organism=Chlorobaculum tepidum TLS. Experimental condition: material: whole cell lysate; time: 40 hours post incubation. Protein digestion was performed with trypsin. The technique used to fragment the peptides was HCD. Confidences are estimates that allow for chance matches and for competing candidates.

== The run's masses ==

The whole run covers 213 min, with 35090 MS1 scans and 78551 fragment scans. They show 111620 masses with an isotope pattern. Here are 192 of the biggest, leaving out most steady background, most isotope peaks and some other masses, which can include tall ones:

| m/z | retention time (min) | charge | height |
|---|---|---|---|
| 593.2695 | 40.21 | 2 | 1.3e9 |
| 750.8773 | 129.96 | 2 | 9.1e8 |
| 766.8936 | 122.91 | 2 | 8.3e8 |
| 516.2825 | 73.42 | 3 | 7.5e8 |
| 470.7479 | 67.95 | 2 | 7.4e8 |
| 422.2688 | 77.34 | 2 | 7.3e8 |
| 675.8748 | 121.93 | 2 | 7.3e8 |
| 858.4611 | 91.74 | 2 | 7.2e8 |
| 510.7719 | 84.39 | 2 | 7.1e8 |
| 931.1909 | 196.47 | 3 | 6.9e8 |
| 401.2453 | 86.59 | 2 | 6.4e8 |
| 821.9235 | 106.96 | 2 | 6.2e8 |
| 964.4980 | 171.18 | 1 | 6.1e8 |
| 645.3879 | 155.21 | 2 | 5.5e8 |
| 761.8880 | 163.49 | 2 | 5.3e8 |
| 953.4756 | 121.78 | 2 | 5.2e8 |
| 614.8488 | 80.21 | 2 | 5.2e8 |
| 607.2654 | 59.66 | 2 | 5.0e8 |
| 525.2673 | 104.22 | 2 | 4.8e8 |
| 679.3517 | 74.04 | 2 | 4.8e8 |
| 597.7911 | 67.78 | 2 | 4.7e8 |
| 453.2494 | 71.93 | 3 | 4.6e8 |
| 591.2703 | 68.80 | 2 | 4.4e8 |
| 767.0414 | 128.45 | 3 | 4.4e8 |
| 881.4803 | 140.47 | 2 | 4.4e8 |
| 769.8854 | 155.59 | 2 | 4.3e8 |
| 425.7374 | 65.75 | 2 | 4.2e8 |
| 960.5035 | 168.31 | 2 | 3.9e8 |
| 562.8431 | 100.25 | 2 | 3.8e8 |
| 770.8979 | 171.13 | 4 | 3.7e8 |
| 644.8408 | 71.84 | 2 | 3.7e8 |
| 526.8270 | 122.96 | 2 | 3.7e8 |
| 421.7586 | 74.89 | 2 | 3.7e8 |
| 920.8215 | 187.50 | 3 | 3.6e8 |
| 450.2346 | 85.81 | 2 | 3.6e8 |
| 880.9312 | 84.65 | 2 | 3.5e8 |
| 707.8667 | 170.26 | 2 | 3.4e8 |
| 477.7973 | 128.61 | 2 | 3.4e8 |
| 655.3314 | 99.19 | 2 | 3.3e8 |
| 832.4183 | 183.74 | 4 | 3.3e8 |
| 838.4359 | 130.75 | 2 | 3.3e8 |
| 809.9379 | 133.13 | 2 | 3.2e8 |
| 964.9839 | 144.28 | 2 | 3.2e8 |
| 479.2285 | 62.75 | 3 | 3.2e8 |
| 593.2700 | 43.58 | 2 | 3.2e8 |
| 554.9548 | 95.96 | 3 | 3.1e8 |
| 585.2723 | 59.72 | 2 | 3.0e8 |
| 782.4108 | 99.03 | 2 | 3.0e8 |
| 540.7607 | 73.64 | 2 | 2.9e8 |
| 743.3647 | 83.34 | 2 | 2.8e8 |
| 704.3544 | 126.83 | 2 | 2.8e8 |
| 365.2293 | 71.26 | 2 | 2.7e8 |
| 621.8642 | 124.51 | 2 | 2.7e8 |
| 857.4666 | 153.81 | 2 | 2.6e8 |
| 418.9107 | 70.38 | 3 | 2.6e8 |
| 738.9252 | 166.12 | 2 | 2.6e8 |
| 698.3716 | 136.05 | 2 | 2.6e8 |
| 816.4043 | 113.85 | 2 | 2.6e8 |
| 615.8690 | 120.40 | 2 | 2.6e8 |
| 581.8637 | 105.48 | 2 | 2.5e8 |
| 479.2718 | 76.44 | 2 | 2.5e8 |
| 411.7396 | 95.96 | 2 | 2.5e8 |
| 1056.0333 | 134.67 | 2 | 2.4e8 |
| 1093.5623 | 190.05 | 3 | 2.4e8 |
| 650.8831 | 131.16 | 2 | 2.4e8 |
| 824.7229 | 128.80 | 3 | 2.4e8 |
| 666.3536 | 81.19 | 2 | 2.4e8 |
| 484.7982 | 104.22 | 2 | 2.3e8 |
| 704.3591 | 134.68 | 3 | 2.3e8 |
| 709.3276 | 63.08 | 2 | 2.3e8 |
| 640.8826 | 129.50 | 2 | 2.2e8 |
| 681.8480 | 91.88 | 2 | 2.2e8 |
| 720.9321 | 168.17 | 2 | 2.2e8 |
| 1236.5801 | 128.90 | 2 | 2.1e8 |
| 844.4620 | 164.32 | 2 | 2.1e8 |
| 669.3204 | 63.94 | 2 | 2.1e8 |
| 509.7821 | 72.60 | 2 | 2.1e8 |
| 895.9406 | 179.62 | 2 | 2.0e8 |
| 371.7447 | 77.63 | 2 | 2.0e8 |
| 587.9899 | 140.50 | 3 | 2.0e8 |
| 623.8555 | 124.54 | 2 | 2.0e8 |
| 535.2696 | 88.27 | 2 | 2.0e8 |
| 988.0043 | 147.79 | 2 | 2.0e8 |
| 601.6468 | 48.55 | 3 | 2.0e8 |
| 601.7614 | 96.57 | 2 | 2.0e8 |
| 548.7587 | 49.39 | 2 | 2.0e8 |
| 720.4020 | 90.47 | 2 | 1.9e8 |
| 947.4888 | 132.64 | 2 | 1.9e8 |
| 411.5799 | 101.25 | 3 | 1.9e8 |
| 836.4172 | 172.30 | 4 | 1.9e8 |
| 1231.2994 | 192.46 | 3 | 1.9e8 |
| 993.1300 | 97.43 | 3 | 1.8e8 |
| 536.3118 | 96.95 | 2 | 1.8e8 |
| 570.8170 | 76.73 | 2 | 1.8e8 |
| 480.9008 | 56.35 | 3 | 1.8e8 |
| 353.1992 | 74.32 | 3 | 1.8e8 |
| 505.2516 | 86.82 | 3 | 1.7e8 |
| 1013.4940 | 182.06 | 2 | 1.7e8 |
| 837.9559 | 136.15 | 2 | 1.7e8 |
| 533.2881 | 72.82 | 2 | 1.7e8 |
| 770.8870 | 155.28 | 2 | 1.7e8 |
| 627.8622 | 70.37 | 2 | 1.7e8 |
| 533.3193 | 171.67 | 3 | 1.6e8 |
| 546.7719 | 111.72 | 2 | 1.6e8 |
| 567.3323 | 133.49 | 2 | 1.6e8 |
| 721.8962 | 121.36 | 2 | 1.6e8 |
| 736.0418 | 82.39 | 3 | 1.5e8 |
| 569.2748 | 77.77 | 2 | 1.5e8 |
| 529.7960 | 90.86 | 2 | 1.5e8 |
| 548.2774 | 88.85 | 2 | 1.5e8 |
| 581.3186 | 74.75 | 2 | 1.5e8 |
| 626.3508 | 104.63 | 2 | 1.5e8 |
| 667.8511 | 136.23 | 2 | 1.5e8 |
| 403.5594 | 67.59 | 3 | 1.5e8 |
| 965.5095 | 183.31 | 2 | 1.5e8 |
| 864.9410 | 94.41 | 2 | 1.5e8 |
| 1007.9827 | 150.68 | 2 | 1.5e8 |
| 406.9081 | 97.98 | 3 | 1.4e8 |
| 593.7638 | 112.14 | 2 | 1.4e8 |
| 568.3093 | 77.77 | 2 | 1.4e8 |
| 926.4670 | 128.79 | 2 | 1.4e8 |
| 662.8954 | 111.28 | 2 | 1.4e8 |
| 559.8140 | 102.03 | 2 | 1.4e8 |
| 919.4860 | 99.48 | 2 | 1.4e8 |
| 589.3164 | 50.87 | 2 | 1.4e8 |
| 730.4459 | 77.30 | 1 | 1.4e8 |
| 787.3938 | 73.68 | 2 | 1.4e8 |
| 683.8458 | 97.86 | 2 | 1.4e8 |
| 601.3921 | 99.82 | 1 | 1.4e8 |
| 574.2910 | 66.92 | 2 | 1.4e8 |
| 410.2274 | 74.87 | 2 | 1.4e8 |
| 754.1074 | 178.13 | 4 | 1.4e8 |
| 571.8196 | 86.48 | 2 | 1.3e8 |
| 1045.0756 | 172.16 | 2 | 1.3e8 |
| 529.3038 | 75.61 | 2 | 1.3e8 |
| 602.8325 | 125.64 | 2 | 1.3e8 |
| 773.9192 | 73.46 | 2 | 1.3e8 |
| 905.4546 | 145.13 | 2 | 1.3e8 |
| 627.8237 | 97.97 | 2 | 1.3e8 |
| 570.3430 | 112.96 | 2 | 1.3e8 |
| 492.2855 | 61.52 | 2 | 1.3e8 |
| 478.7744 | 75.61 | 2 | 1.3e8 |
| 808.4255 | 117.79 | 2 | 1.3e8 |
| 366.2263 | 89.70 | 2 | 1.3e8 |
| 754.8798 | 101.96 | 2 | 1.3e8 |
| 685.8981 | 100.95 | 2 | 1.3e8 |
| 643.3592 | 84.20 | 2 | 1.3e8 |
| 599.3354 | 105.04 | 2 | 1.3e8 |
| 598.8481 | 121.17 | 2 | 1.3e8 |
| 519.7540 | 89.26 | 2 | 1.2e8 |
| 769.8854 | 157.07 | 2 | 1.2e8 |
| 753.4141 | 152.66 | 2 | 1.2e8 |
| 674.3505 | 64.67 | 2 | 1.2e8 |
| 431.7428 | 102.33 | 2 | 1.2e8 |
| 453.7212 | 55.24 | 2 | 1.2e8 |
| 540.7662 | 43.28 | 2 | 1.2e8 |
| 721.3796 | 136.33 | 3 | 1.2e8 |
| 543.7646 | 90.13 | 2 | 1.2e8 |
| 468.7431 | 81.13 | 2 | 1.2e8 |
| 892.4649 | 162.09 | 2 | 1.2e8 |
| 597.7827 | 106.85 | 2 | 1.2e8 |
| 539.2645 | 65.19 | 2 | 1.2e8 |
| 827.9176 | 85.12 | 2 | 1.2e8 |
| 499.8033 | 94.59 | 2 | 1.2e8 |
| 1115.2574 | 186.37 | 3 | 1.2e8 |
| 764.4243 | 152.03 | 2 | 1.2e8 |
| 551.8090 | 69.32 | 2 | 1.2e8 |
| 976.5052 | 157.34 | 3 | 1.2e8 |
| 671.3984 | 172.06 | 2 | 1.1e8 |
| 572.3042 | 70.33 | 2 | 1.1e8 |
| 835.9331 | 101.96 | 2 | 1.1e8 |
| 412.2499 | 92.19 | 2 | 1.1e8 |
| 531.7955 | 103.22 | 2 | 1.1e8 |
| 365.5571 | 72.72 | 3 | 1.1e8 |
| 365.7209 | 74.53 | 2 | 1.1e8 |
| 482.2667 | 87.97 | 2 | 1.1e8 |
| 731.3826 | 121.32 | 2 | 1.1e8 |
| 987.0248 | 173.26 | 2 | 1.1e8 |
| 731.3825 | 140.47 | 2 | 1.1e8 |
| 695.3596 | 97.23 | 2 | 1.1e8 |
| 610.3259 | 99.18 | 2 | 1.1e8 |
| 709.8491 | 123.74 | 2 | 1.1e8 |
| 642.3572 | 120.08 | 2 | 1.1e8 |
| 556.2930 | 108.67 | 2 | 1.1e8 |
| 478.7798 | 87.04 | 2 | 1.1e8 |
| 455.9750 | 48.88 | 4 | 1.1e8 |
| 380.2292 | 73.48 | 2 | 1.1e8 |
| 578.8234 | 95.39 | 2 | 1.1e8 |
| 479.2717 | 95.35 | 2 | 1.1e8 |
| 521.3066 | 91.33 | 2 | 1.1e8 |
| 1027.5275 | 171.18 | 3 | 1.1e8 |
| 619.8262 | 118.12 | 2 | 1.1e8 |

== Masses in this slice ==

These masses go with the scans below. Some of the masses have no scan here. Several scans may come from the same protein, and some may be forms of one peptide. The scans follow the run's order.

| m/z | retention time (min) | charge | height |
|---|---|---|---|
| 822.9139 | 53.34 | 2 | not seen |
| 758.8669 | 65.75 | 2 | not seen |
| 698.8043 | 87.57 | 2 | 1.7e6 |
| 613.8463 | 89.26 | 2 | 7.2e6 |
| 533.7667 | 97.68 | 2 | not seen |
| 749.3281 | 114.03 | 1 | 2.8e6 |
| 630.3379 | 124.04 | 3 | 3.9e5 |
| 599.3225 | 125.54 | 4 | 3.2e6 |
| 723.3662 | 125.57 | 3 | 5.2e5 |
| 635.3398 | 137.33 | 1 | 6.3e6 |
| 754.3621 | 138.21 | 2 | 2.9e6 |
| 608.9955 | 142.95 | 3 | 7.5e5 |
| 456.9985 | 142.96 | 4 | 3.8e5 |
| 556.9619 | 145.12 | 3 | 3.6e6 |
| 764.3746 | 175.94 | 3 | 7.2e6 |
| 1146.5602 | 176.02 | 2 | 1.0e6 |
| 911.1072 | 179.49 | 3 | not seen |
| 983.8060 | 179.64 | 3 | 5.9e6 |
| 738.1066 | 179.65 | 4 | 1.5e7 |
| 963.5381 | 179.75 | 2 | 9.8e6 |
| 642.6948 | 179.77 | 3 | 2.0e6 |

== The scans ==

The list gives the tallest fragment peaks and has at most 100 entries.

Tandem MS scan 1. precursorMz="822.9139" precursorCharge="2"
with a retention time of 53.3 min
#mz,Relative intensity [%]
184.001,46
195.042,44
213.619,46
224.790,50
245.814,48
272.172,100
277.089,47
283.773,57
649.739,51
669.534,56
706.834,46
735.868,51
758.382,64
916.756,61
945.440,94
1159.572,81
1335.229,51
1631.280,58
Peak assignments: 272.172 -> y2 +PR, 945.440 -> y9, 1159.572 -> y11 +TI, 735.868 -> b14++
Hits: {"KDIETIQSSANGEPR": "90%"}

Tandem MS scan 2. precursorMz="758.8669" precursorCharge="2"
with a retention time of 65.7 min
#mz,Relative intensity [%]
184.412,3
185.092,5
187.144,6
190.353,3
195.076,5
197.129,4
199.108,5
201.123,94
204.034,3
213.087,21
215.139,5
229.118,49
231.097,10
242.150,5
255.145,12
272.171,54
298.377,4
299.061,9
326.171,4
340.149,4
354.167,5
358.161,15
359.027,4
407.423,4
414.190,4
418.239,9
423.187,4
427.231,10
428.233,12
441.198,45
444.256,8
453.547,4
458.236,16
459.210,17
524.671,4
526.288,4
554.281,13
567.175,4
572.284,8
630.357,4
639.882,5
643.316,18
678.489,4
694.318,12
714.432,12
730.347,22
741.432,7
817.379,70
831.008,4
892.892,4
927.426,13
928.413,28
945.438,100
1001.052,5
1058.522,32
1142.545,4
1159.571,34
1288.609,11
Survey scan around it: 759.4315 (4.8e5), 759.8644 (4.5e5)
Peak assignments: 272.171 -> y2 +PR, 458.236 -> y4 +GE, 643.316 -> y6 +AN, 730.347 -> y7 +S, 817.379 -> y8 +S, 1058.522 -> y10 +IQ, 1159.571 -> y11 +T, 1288.609 -> y12 +E, 229.118 -> b2 +DI, 358.161 -> b3 +E, 459.210 -> b4 +T, 255.145 -> y2-NH3, 1142.545 -> y11-NH3, 340.149 -> b3-H2O, 441.198 -> b4-H2O, 554.281 -> b5-H2O, 201.123 -> a2, 187.144 -> TI-CO internal, 197.129 -> TI-H2O internal, 213.087 -> ET-H2O internal, 215.139 -> TI internal, 231.097 -> ET internal, 242.150 -> IQ internal
Hits: {"DIETIQSSANGEPR": "99%"}

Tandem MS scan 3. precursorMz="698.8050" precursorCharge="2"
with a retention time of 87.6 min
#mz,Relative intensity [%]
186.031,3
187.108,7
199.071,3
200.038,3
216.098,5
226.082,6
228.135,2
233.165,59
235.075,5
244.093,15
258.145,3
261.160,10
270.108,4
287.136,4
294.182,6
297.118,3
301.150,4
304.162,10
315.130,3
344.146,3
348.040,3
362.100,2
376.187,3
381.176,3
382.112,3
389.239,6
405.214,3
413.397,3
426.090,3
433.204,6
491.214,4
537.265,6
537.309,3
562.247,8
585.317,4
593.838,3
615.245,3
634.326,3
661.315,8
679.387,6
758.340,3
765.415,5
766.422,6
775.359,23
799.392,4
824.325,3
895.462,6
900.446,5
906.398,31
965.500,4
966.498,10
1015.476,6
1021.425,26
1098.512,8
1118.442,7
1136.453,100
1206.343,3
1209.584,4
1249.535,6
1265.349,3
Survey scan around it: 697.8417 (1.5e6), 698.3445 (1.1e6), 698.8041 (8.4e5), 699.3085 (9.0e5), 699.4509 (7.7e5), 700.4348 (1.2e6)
Peak assignments: 304.162 -> y2 +ER, 433.204 -> y3 +E, 562.247 -> y4 +E, 661.315 -> y5 +V, 775.359 -> y6 +N, 906.398 -> y7 +M, 1021.425 -> y8 +D, 1136.453 -> y9 +D, 1249.535 -> y10 +I, 261.160 -> b2 +FI, 376.187 -> b3 +D, 491.214 -> b4 +D, 287.136 -> y2-NH3, 1118.442 -> y9-H2O, 233.165 -> a2, 344.146 -> IDD internal, 362.100 -> DDM internal
Hits: {"FIDDMNVEEER": "99%"}
Probable co-eluting peptide: SM(ox)M(ox)DTVYNEFK, 2+, precursor 698.79. Ions: 235.075 -> b2, 294.182 -> y2, 382.112 -> b3, 537.265 -> y4, 900.446 -> y7, 1015.476 -> y8

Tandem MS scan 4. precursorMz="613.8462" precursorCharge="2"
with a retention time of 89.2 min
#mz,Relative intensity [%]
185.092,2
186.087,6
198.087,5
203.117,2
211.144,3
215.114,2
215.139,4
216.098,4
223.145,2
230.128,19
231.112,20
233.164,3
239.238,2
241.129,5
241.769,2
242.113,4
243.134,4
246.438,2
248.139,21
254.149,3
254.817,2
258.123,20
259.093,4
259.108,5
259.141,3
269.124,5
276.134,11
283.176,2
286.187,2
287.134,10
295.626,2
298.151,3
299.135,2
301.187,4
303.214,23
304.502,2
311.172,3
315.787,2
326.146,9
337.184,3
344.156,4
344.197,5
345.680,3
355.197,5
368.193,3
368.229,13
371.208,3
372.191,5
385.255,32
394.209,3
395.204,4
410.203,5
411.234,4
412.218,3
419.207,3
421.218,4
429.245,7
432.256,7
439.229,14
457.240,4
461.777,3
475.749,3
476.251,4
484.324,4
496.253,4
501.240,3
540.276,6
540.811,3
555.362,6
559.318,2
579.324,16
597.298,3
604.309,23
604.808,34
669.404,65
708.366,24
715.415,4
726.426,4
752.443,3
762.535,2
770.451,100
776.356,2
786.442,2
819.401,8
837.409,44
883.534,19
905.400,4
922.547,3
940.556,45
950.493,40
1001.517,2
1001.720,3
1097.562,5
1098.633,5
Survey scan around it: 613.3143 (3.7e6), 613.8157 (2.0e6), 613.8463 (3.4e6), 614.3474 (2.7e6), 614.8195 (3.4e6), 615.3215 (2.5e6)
Peak assignments: 385.255 -> y3 +PLR, 484.324 -> y4 +V, 555.362 -> y5 +A, 669.404 -> y7 +GG, 770.451 -> y8 +T, 883.534 -> y9 +L, 940.556 -> y10 +G, 1098.633 -> y12 +GT, 186.087 -> b3 +GAG, 287.134 -> b4 +T, 344.156 -> b5 +G, 457.240 -> b6 +L, 368.229 -> y3-NH3, 752.443 -> y8-H2O, 922.547 -> y10-H2O, 461.777 -> y10-H2O++, 540.811 -> y12-H2O++, 269.124 -> b4-H2O, 326.146 -> b5-H2O, 439.229 -> b6-H2O, 540.276 -> b7-H2O, 597.298 -> b8-H2O, 259.141 -> a4, 429.245 -> a6, 198.087 -> GTG-H2O internal, 211.144 -> PL internal, 215.139 -> LT internal, 216.098 -> GTG internal
Hits: {"GAGTGLTGGAVPLR": "99%"}

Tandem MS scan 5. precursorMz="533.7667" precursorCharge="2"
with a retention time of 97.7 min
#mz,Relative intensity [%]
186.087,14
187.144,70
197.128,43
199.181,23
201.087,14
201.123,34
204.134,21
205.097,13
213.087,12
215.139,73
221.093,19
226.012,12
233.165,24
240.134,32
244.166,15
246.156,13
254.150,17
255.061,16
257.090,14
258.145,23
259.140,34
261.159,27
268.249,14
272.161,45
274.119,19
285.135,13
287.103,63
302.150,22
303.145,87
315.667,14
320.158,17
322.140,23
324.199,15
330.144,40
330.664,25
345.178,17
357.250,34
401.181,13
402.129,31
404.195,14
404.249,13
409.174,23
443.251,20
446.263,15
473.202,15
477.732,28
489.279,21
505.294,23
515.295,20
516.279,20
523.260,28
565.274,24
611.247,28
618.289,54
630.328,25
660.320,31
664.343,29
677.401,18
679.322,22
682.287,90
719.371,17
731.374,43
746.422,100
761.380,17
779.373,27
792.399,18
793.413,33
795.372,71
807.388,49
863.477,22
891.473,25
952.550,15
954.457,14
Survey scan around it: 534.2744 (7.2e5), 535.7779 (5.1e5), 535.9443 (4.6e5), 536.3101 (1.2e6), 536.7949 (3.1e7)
Peak assignments: no ion series assigned
Hits: no reliable match

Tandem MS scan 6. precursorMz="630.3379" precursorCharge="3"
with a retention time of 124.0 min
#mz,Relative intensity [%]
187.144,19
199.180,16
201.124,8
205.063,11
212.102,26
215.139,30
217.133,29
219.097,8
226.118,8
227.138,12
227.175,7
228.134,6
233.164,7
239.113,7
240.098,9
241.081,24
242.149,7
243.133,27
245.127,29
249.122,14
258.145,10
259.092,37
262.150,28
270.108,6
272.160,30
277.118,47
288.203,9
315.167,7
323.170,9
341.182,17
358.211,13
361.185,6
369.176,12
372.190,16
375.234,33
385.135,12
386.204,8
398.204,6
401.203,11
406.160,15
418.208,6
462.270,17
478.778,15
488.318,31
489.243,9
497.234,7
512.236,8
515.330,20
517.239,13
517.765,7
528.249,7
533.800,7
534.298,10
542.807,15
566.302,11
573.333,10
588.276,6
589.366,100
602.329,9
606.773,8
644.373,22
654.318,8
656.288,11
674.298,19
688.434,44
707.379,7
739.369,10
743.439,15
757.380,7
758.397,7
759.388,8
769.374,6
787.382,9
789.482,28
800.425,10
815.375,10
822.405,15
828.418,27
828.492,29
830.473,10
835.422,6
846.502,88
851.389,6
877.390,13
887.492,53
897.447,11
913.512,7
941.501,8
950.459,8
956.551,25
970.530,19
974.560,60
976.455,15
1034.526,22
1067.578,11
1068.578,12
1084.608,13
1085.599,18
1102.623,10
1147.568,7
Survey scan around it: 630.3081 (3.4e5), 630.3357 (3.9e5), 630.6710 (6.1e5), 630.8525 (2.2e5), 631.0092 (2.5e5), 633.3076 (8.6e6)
Peak assignments: 262.150 -> y2 +SR, 375.234 -> y3 +L, 488.318 -> y4 +L, 589.366 -> y5 +T, 688.434 -> y6 +V, 789.482 -> y7 +T, 846.502 -> y8 +G, 974.560 -> y9 +Q, 1102.623 -> y10 +Q, 272.160 -> b3 +SAL, 401.203 -> b4 +E, 674.298 -> b7 +ESG, 787.382 -> b8 +L, 245.127 -> y2-NH3, 358.211 -> y3-NH3, 828.492 -> y8-H2O, 956.551 -> y9-H2O, 478.778 -> y9-H2O++, 1084.608 -> y10-H2O, 1085.599 -> y10-NH3, 542.807 -> y10-H2O++, 800.425 -> y15-H2O++, 512.236 -> b5-H2O, 656.288 -> b7-H2O, 769.374 -> b8-H2O, 759.388 -> a8, 187.144 -> TL-CO internal, 199.180 -> LL-CO internal, 201.124 -> TV internal, 215.139 -> TL internal, 227.175 -> LL internal, 241.081 -> EE-H2O internal, 242.149 -> LQ internal, 243.133 -> LE internal, 258.145 -> SGL internal, 259.092 -> EE internal, 386.204 -> SGLQ internal
Hits: {"SALEESGLQQGTVTLLSR": "99%"}

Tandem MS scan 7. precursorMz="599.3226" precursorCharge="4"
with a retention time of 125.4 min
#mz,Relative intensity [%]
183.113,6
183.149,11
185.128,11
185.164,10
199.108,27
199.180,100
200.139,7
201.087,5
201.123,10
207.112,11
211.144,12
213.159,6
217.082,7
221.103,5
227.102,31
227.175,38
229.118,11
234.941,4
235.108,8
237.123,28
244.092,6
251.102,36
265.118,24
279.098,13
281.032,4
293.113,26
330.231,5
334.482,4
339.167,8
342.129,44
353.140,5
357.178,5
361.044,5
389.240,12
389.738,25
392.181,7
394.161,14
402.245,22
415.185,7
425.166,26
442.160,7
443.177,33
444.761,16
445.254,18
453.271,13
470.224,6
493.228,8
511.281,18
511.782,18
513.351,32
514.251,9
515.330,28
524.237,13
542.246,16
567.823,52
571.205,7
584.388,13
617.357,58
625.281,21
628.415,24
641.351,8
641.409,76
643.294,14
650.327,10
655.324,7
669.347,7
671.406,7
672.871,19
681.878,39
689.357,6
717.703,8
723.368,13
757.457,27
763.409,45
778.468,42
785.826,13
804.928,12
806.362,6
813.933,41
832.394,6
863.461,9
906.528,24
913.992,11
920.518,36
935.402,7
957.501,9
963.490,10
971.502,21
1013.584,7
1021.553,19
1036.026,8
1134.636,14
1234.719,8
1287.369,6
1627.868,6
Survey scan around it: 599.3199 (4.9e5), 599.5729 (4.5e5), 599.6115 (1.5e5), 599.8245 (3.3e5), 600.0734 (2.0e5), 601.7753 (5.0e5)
Peak assignments: 513.351 -> y4, 584.388 -> y5 +A, 641.409 -> y6 +G, 778.468 -> y7 +H, 389.738 -> y7++, 906.528 -> y8 +Q, 1021.553 -> y9 +D, 511.281 -> y9++, 1134.636 -> y10 +L, 567.823 -> y10++, 617.357 -> y11++ +V, 681.878 -> y12++ +E, 763.409 -> y13++ +Y, 813.933 -> y14++ +T, 863.461 -> y15++ +V, 913.992 -> y16++ +T, 971.502 -> y17++ +D, 1036.026 -> y18++ +E, 723.368 -> y19+++ +P, 227.175 -> b2 +IL, 453.271 -> b4 +PE, 669.347 -> b6 +DT, 200.139 -> y3-NH3++, 445.254 -> y8-NH3++, 672.871 -> y12-H2O++, 804.928 -> y14-H2O++, 199.180 -> a2, 641.351 -> a6, 183.113 -> TV-H2O internal, 183.149 -> LP-CO internal, 185.164 -> VL-CO internal, 199.108 -> PE-CO internal, 201.123 -> TV internal, 211.144 -> LP internal, 213.159 -> VL internal, 217.082 -> DT internal, 227.102 -> PE internal, 229.118 -> EV internal, 237.123 -> TY-CO internal, 244.092 -> DQ internal, 265.118 -> TY internal, 293.113 -> YE internal, 342.129 -> PED internal, 357.178 -> LDQ internal, 392.181 -> YEV internal, 394.161 -> TYE internal, 443.177 -> PEDT internal, 493.228 -> VTYE internal, 542.246 -> PEDTV internal, 643.294 -> PEDTVT internal, 511.782 -> y9++ 13C
Hits: {"ILPEDTVTYEVLDQHGAPLKR": "99%"}

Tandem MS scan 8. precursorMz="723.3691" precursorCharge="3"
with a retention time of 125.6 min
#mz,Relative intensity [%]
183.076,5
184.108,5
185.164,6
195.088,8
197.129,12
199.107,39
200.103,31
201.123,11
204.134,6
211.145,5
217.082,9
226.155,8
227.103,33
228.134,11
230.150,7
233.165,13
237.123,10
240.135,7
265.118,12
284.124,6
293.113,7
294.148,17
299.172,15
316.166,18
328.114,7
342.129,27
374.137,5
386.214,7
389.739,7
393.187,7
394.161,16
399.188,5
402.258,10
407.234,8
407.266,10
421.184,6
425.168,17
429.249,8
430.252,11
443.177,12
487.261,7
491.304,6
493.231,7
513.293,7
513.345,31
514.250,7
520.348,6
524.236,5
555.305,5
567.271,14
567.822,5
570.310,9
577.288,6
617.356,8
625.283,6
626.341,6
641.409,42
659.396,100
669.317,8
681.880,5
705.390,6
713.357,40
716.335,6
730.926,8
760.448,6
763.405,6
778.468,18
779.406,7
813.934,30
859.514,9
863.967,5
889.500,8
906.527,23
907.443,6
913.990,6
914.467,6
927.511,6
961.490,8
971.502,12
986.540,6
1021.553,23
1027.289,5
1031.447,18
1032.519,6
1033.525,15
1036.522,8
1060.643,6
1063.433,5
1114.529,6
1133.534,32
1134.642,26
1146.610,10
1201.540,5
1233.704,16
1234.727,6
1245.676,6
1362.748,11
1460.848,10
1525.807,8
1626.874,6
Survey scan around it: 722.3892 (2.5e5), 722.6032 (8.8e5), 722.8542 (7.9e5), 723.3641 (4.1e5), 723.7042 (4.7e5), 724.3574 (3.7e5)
Relative to scan 7, this peptide measures about 226.18 Da lighter. The two peak together, so the shorter may have broken off the longer in the ion source. Shared peaks include scan 7's y10, y10++, y11++, y12++, y13++, y14++, y16++ and y17++. Moved by the same mass: that scan's b4 to 227.103 (b2 here), b6 to 443.177 (b4 here).
Peak assignments: 513.345 -> y4, 641.409 -> y6 +GA, 778.468 -> y7 +H, 389.739 -> y7++, 906.527 -> y8 +Q, 1021.553 -> y9 +D, 1134.642 -> y10 +L, 567.822 -> y10++, 1233.704 -> y11 +V, 617.356 -> y11++, 1362.748 -> y12 +E, 681.880 -> y12++, 1525.807 -> y13 +Y, 763.405 -> y13++, 813.934 -> y14++ +T, 913.990 -> y16++ +TV, 971.502 -> y17++ +D, 227.103 -> b2 +PE, 342.129 -> b3 +D, 443.177 -> b4 +T, 889.500 -> y8-NH3, 425.168 -> b4-H2O, 524.236 -> b5-H2O, 625.283 -> b6-H2O, 199.107 -> a2, 394.161 -> TYE internal, 493.231 -> VTYE internal
Hits: {"PEDTVTYEVLDQHGAPLKR": "99%"}

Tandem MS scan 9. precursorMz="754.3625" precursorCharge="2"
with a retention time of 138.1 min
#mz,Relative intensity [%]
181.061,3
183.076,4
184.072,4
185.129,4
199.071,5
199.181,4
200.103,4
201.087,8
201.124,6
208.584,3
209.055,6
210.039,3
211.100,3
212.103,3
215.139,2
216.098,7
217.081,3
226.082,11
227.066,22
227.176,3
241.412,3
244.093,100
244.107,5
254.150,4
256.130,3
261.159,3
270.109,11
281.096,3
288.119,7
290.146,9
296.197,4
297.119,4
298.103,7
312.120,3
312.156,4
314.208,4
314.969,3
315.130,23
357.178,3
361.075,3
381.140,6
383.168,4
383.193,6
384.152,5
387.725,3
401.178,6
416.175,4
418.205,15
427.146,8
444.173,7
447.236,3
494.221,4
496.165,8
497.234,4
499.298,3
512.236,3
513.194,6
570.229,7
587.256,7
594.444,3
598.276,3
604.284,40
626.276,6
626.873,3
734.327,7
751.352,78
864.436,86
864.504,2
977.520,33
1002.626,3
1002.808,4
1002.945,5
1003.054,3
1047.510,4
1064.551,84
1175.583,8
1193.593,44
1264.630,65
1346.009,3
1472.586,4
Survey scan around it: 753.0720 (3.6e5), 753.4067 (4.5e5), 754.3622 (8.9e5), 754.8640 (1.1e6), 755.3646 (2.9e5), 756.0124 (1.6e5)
Peak assignments: 290.146 -> y2 +DR, 418.205 -> y3 +Q, 604.284 -> y4 +W, 751.352 -> y5 +F, 864.436 -> y6 +L, 977.520 -> y7 +I, 1064.551 -> y8 +S, 1193.593 -> y9 +E, 1264.630 -> y10 +A, 244.093 -> b2 +DQ, 315.130 -> b3 +A, 444.173 -> b4 +E, 401.178 -> y3-NH3, 587.256 -> y4-NH3, 734.327 -> y5-NH3, 1175.583 -> y9-H2O, 226.082 -> b2-H2O, 227.066 -> b2-NH3, 297.119 -> b3-H2O, 298.103 -> b3-NH3, 427.146 -> b4-NH3, 513.194 -> b5-H2O, 626.276 -> b6-H2O, 216.098 -> a2, 416.175 -> a4, 183.076 -> AE-H2O internal, 199.071 -> ES-H2O internal, 199.181 -> IL-CO internal, 200.103 -> QA internal, 201.087 -> AE internal, 201.124 -> SI internal, 217.081 -> ES internal, 227.176 -> IL internal, 261.159 -> LF internal, 270.109 -> AES-H2O internal, 288.119 -> AES internal, 296.197 -> SIL-H2O internal, 314.208 -> SIL internal, 447.236 -> LFW internal
Hits: {"DQAESILFWQDR": "99%"}

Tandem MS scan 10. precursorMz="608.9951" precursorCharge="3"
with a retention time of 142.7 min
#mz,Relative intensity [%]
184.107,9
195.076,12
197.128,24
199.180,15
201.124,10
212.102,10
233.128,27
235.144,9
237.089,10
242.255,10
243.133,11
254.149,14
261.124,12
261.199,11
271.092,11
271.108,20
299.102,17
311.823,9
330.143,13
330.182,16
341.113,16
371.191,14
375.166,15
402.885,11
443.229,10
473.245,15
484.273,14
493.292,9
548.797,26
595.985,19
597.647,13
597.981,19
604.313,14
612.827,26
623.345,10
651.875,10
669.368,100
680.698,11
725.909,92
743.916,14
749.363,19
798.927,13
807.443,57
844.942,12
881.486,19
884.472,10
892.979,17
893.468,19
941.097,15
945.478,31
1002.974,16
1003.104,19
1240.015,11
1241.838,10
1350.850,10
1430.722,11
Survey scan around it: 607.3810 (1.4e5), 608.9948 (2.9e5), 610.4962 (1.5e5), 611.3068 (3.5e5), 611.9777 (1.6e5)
Peak assignments: 371.191 -> y6++, 484.273 -> y8++ +LI, 548.797 -> y9++ +E, 612.827 -> y10++ +Q, 669.368 -> y11++ +L, 725.909 -> y12++ +L, 807.443 -> y13++ +Y, 212.102 -> b2 +NP, 375.166 -> b3 +Y, 604.313 -> y10-NH3++, 798.927 -> y13-NH3++, 195.076 -> b2-NH3, 184.107 -> a2
Hits: {"NPYLLQELIGSEHRR": "99%"}

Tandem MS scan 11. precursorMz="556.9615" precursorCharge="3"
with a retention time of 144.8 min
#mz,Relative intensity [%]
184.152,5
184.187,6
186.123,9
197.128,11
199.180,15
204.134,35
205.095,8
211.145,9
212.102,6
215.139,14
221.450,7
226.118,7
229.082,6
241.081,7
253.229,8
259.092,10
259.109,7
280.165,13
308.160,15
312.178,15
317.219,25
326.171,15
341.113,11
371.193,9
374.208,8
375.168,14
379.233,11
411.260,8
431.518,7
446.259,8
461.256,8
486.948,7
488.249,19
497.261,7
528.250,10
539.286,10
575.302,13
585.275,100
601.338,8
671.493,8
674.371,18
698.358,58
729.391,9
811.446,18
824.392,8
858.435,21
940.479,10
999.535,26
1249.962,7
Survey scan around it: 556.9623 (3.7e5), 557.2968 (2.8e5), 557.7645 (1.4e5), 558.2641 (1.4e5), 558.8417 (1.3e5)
Peak assignments: 312.178 -> y2 +HR, 528.250 -> y4 +SE, 585.275 -> y5 +G, 698.358 -> y6 +I, 811.446 -> y7 +L, 940.479 -> y8 +E, 212.102 -> b2 +NP, 375.168 -> b3 +Y, 488.249 -> b4 +L, 601.338 -> b5 +L, 729.391 -> b6 +Q, 858.435 -> b7 +E, 371.193 -> LQE internal, 374.208 -> PYL internal
Hits: {"NPYLLQELIGSEHR": "98%"}

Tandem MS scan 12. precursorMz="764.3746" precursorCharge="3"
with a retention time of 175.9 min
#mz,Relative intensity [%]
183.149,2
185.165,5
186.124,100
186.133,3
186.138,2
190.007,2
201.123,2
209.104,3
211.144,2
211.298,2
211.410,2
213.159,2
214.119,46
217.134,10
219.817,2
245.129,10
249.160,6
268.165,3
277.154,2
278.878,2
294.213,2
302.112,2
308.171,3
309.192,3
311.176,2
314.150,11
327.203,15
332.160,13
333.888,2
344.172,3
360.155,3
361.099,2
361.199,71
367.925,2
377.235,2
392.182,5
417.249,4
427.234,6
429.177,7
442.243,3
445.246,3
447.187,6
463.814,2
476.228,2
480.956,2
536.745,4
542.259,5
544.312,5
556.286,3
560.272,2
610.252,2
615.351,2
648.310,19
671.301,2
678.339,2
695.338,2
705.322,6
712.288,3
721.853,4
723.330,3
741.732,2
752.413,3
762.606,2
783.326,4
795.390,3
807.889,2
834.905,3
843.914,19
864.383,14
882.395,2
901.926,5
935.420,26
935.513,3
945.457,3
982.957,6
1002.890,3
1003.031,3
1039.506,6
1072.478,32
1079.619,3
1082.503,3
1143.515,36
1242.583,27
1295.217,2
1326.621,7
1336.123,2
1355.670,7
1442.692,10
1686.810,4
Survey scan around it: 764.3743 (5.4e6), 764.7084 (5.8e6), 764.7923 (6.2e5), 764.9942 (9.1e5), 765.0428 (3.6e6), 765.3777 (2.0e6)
Peak assignments: 361.199 -> y2 +WR, 476.228 -> y3 +D, 648.310 -> y5 +AT, 864.383 -> y7 +TD, 935.420 -> y8 +A, 1072.478 -> y9 +H, 536.745 -> y9++, 1143.515 -> y10 +A, 1242.583 -> y11 +V, 1355.670 -> y12 +I, 678.339 -> y12++, 1442.692 -> y13 +S, 721.853 -> y13++, 795.390 -> y14++ +F, 1686.810 -> y15 +P, 843.914 -> y15++, 982.957 -> y17++ +YD, 1039.506 -> y18++ +L, 214.119 -> b2 +NV, 327.203 -> b3 +L, 344.172 -> y2-NH3, 834.905 -> y15-H2O++, 309.192 -> b3-H2O, 186.124 -> a2, 185.165 -> VL-CO internal, 201.123 -> SI internal, 209.104 -> AH internal, 213.159 -> VL internal, 217.134 -> PF-CO internal, 245.129 -> PF internal, 249.160 -> LY-CO internal, 277.154 -> LY internal, 302.112 -> DW internal, 308.171 -> VAH internal, 314.150 -> PFS-H2O internal, 332.160 -> PFS internal, 360.155 -> DPF internal, 392.182 -> LYD internal, 445.246 -> PFSI internal, 447.187 -> DPFS internal, 544.312 -> PFSIV internal, 615.351 -> PFSIVA internal
Hits: {"NVLYDPFSIVAHATDATDWR": "99%"}

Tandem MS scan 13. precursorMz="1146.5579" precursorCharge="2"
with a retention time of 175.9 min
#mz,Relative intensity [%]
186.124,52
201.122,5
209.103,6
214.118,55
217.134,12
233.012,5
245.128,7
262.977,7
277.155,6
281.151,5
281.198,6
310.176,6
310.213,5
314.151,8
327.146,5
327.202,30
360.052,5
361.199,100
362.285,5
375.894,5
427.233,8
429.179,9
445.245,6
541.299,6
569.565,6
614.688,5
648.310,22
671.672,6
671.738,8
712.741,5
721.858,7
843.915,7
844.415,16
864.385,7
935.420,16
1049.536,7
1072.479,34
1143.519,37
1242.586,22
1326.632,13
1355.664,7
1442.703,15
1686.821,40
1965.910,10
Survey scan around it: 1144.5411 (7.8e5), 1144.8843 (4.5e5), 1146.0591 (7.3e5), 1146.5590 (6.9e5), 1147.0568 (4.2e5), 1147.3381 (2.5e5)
Peak assignments: 361.199 -> y2 +WR, 648.310 -> y5 +ATD, 864.385 -> y7 +TD, 935.420 -> y8 +A, 1072.479 -> y9 +H, 1143.519 -> y10 +A, 1242.586 -> y11 +V, 1355.664 -> y12 +I, 1442.703 -> y13 +S, 721.858 -> y13++, 1686.821 -> y15 +PF, 843.915 -> y15++, 214.118 -> b2 +NV, 327.202 -> b3 +L, 1049.536 -> b9, 310.176 -> b3-NH3, 186.124 -> a2, 201.122 -> SI internal, 209.103 -> AH internal, 217.134 -> PF-CO internal, 245.128 -> PF internal, 277.155 -> LY internal, 445.245 -> PFSI internal, 844.415 -> y15++ 13C
Hits: {"NVLYDPFSIVAHATDATDWR with an M+1 precursor": "99%"}

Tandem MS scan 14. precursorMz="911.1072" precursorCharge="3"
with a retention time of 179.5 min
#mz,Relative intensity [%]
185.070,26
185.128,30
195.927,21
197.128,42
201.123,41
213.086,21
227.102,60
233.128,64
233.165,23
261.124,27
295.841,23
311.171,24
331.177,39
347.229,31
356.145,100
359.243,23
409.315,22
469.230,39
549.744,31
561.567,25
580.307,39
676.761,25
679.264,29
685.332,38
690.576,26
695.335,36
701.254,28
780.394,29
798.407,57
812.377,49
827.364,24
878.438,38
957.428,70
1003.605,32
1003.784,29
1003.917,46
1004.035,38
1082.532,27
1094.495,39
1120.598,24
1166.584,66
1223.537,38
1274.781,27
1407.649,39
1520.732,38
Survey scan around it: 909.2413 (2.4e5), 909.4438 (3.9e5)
Peak assignments: 580.307 -> y4, 695.335 -> y5 +D, 957.428 -> y7 +FD, 1094.495 -> y8 +H, 1223.537 -> y9 +E, 1407.649 -> y11 +AL, 1520.732 -> y12 +L, 261.124 -> b2 +PY, 549.744 -> b9++, 233.128 -> a2
Hits: {"PYQNVEHETLLALEHFDDEYIR": "90%"}

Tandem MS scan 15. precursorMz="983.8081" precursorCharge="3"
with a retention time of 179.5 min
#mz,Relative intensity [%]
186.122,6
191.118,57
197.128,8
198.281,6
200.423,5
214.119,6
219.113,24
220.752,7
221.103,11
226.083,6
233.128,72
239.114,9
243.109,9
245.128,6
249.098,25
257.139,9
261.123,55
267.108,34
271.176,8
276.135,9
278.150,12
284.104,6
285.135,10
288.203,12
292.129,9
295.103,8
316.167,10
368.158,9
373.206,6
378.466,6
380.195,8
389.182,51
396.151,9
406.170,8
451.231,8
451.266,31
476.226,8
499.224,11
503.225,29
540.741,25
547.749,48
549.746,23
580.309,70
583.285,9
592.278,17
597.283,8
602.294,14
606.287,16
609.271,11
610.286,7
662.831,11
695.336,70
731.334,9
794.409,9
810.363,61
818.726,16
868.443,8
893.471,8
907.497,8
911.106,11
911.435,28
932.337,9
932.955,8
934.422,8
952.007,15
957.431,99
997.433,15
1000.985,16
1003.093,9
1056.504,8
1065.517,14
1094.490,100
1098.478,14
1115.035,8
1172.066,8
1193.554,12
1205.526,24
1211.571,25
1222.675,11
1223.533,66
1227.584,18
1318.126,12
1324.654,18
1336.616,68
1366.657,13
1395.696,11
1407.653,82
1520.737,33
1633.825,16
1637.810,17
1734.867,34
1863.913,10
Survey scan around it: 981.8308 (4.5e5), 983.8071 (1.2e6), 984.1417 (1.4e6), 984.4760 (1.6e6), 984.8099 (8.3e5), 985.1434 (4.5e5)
Against scan 14, the neutral mass is about 218.10 Da heavier. Recurring here: scan 14's y4, y5, y7, y8, y9, y11 and y12.
Peak assignments: 288.203 -> y2 +IR, 451.266 -> y3 +Y, 580.309 -> y4 +E, 695.336 -> y5 +D, 810.363 -> y6 +D, 957.431 -> y7 +F, 1094.490 -> y8 +H, 547.749 -> y8++, 1223.533 -> y9 +E, 1336.616 -> y10 +L, 1407.653 -> y11 +A, 1520.737 -> y12 +L, 1633.825 -> y13 +L, 1734.867 -> y14 +T, 1863.913 -> y15 +E, 1000.985 -> y16++ +H, 1065.517 -> y17++ +E, 1115.035 -> y18++ +V, 1172.066 -> y19++ +N, 911.106 -> y22+++ +PYQ, 219.113 -> b2 +AF, 316.167 -> b3 +P, 271.176 -> y2-NH3, 1205.526 -> y9-H2O, 1056.504 -> y17-H2O++, 1227.584 -> y20-NH3++, 191.118 -> a2, 186.122 -> NV-CO internal, 214.119 -> NV internal, 233.128 -> PY-CO internal, 239.114 -> EH-CO internal, 243.109 -> QN internal, 245.128 -> FP internal, 249.098 -> EH-H2O internal, 257.139 -> HF-CO internal, 261.123 -> PY internal, 267.108 -> EH internal, 285.135 -> HF internal, 292.129 -> YQ internal, 368.158 -> HET internal, 380.195 -> LEH internal, 389.182 -> PYQ internal, 396.151 -> EHE internal, 406.170 -> YQN internal, 451.231 -> ALEH internal, 503.225 -> PYQN internal, 602.294 -> PYQNV internal, 731.334 -> PYQNVE internal, 911.435 -> y22+++ 13C
Hits: {"AFPYQNVEHETLLALEHFDDEYIR": "99%"}

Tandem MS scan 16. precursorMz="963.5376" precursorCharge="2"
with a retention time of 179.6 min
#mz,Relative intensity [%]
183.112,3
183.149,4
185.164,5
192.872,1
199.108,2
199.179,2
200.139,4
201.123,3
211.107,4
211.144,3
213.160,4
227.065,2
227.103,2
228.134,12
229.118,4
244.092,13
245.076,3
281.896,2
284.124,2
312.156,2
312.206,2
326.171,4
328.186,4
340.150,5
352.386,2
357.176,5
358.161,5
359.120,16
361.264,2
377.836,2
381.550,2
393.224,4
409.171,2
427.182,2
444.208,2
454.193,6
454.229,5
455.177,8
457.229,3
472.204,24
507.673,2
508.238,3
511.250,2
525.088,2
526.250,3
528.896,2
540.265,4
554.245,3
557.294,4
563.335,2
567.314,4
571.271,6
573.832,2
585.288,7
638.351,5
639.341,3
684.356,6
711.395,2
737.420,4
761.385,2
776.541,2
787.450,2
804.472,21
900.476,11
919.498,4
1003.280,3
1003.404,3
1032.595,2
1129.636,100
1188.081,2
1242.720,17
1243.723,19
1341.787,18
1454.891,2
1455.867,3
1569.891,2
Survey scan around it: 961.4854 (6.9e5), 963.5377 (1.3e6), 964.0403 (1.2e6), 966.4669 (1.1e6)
Peak assignments: 393.224 -> y3 +FAR, 563.335 -> y5 +AV, 804.472 -> y7 +QL, 919.498 -> y8 +D, 1129.636 -> y10 +PI, 1242.720 -> y11 +I, 1341.787 -> y12 +V, 1569.891 -> y14 +DI, 228.134 -> b2 +LN, 357.176 -> b3 +E, 472.204 -> b4 +D, 585.288 -> b5 +I, 684.356 -> b6 +V, 787.450 -> y7-NH3, 211.107 -> b2-NH3, 340.150 -> b3-NH3, 454.193 -> b4-H2O, 455.177 -> b4-NH3, 200.139 -> a2, 444.208 -> a4, 557.294 -> a5, 183.149 -> IP-CO internal, 185.164 -> IV-CO internal, 201.123 -> DI-CO internal, 211.144 -> IP internal, 213.160 -> IV internal, 227.065 -> ED-H2O internal, 229.118 -> DI internal, 244.092 -> NE internal, 245.076 -> ED internal, 326.171 -> PID internal, 328.186 -> DIV internal, 358.161 -> EDI internal, 359.120 -> NED internal, 454.229 -> PIDQ internal, 457.229 -> EDIV internal, 567.314 -> PIDQL internal, 638.351 -> PIDQLA internal, 1243.723 -> y11 13C
Hits: {"LNEDIVIPIDQLAVFAR": "99%"}

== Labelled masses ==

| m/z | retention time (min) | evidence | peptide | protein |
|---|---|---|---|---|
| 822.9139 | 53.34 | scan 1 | KDIETIQSSANGEPR | Oxidoreductase, FAD-binding (Q8KDB5) |
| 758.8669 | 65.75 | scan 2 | DIETIQSSANGEPR | Oxidoreductase, FAD-binding (Q8KDB5) |
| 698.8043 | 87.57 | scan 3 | FIDDMNVEEER | Oxidoreductase, FAD-binding (Q8KDB5) |
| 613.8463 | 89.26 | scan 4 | GAGTGLTGGAVPLR | Oxidoreductase, FAD-binding (Q8KDB5) |
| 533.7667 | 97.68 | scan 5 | no label | - |
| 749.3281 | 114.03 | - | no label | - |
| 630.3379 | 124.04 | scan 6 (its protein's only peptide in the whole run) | SALEESGLQQGTVTLLSR | Secondary thiamine-phosphate synthase enzyme (Q8KFI7) (rests on one peptide) |
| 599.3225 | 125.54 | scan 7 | ILPEDTVTYEVLDQHGAPLKR | Oxidoreductase, FAD-binding (Q8KDB5) |
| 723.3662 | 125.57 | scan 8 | PEDTVTYEVLDQHGAPLKR | Oxidoreductase, FAD-binding (Q8KDB5) |
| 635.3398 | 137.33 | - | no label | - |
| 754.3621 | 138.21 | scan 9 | DQAESILFWQDR | Oxidoreductase, FAD-binding (Q8KDB5) |
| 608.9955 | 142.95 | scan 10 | NPYLLQELIGSEHRR | Oxidoreductase, FAD-binding (Q8KDB5) |
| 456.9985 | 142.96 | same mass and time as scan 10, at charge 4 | NPYLLQELIGSEHRR | Oxidoreductase, FAD-binding (Q8KDB5) |
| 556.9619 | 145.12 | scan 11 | NPYLLQELIGSEHR | Oxidoreductase, FAD-binding (Q8KDB5) |
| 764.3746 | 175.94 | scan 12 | NVLYDPFSIVAHATDATDWR | Oxidoreductase, FAD-binding (Q8KDB5) |
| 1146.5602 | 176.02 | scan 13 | NVLYDPFSIVAHATDATDWR with an M+1 precursor | Oxidoreductase, FAD-binding (Q8KDB5) |
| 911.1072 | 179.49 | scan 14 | PYQNVEHETLLALEHFDDEYIR | Oxidoreductase, FAD-binding (Q8KDB5) |
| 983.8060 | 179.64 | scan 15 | AFPYQNVEHETLLALEHFDDEYIR | Oxidoreductase, FAD-binding (Q8KDB5) |
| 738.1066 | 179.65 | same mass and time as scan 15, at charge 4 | AFPYQNVEHETLLALEHFDDEYIR | Oxidoreductase, FAD-binding (Q8KDB5) |
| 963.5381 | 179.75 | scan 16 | LNEDIVIPIDQLAVFAR | Oxidoreductase, FAD-binding (Q8KDB5) |
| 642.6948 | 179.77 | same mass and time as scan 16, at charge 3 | LNEDIVIPIDQLAVFAR | Oxidoreductase, FAD-binding (Q8KDB5) |

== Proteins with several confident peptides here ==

- Scans 1, 2, 3, 4, 7, 8, 9, 10, 11, 12, 13, 14, 15 and 16: 13 peptides of Oxidoreductase, FAD-binding (CT1139, Q8KDB5). These scans cover residues 13-27, 36-50, 91-110, 144-157, 274-294, 370-393, 447-458 and 473-500 of its 1160 residues.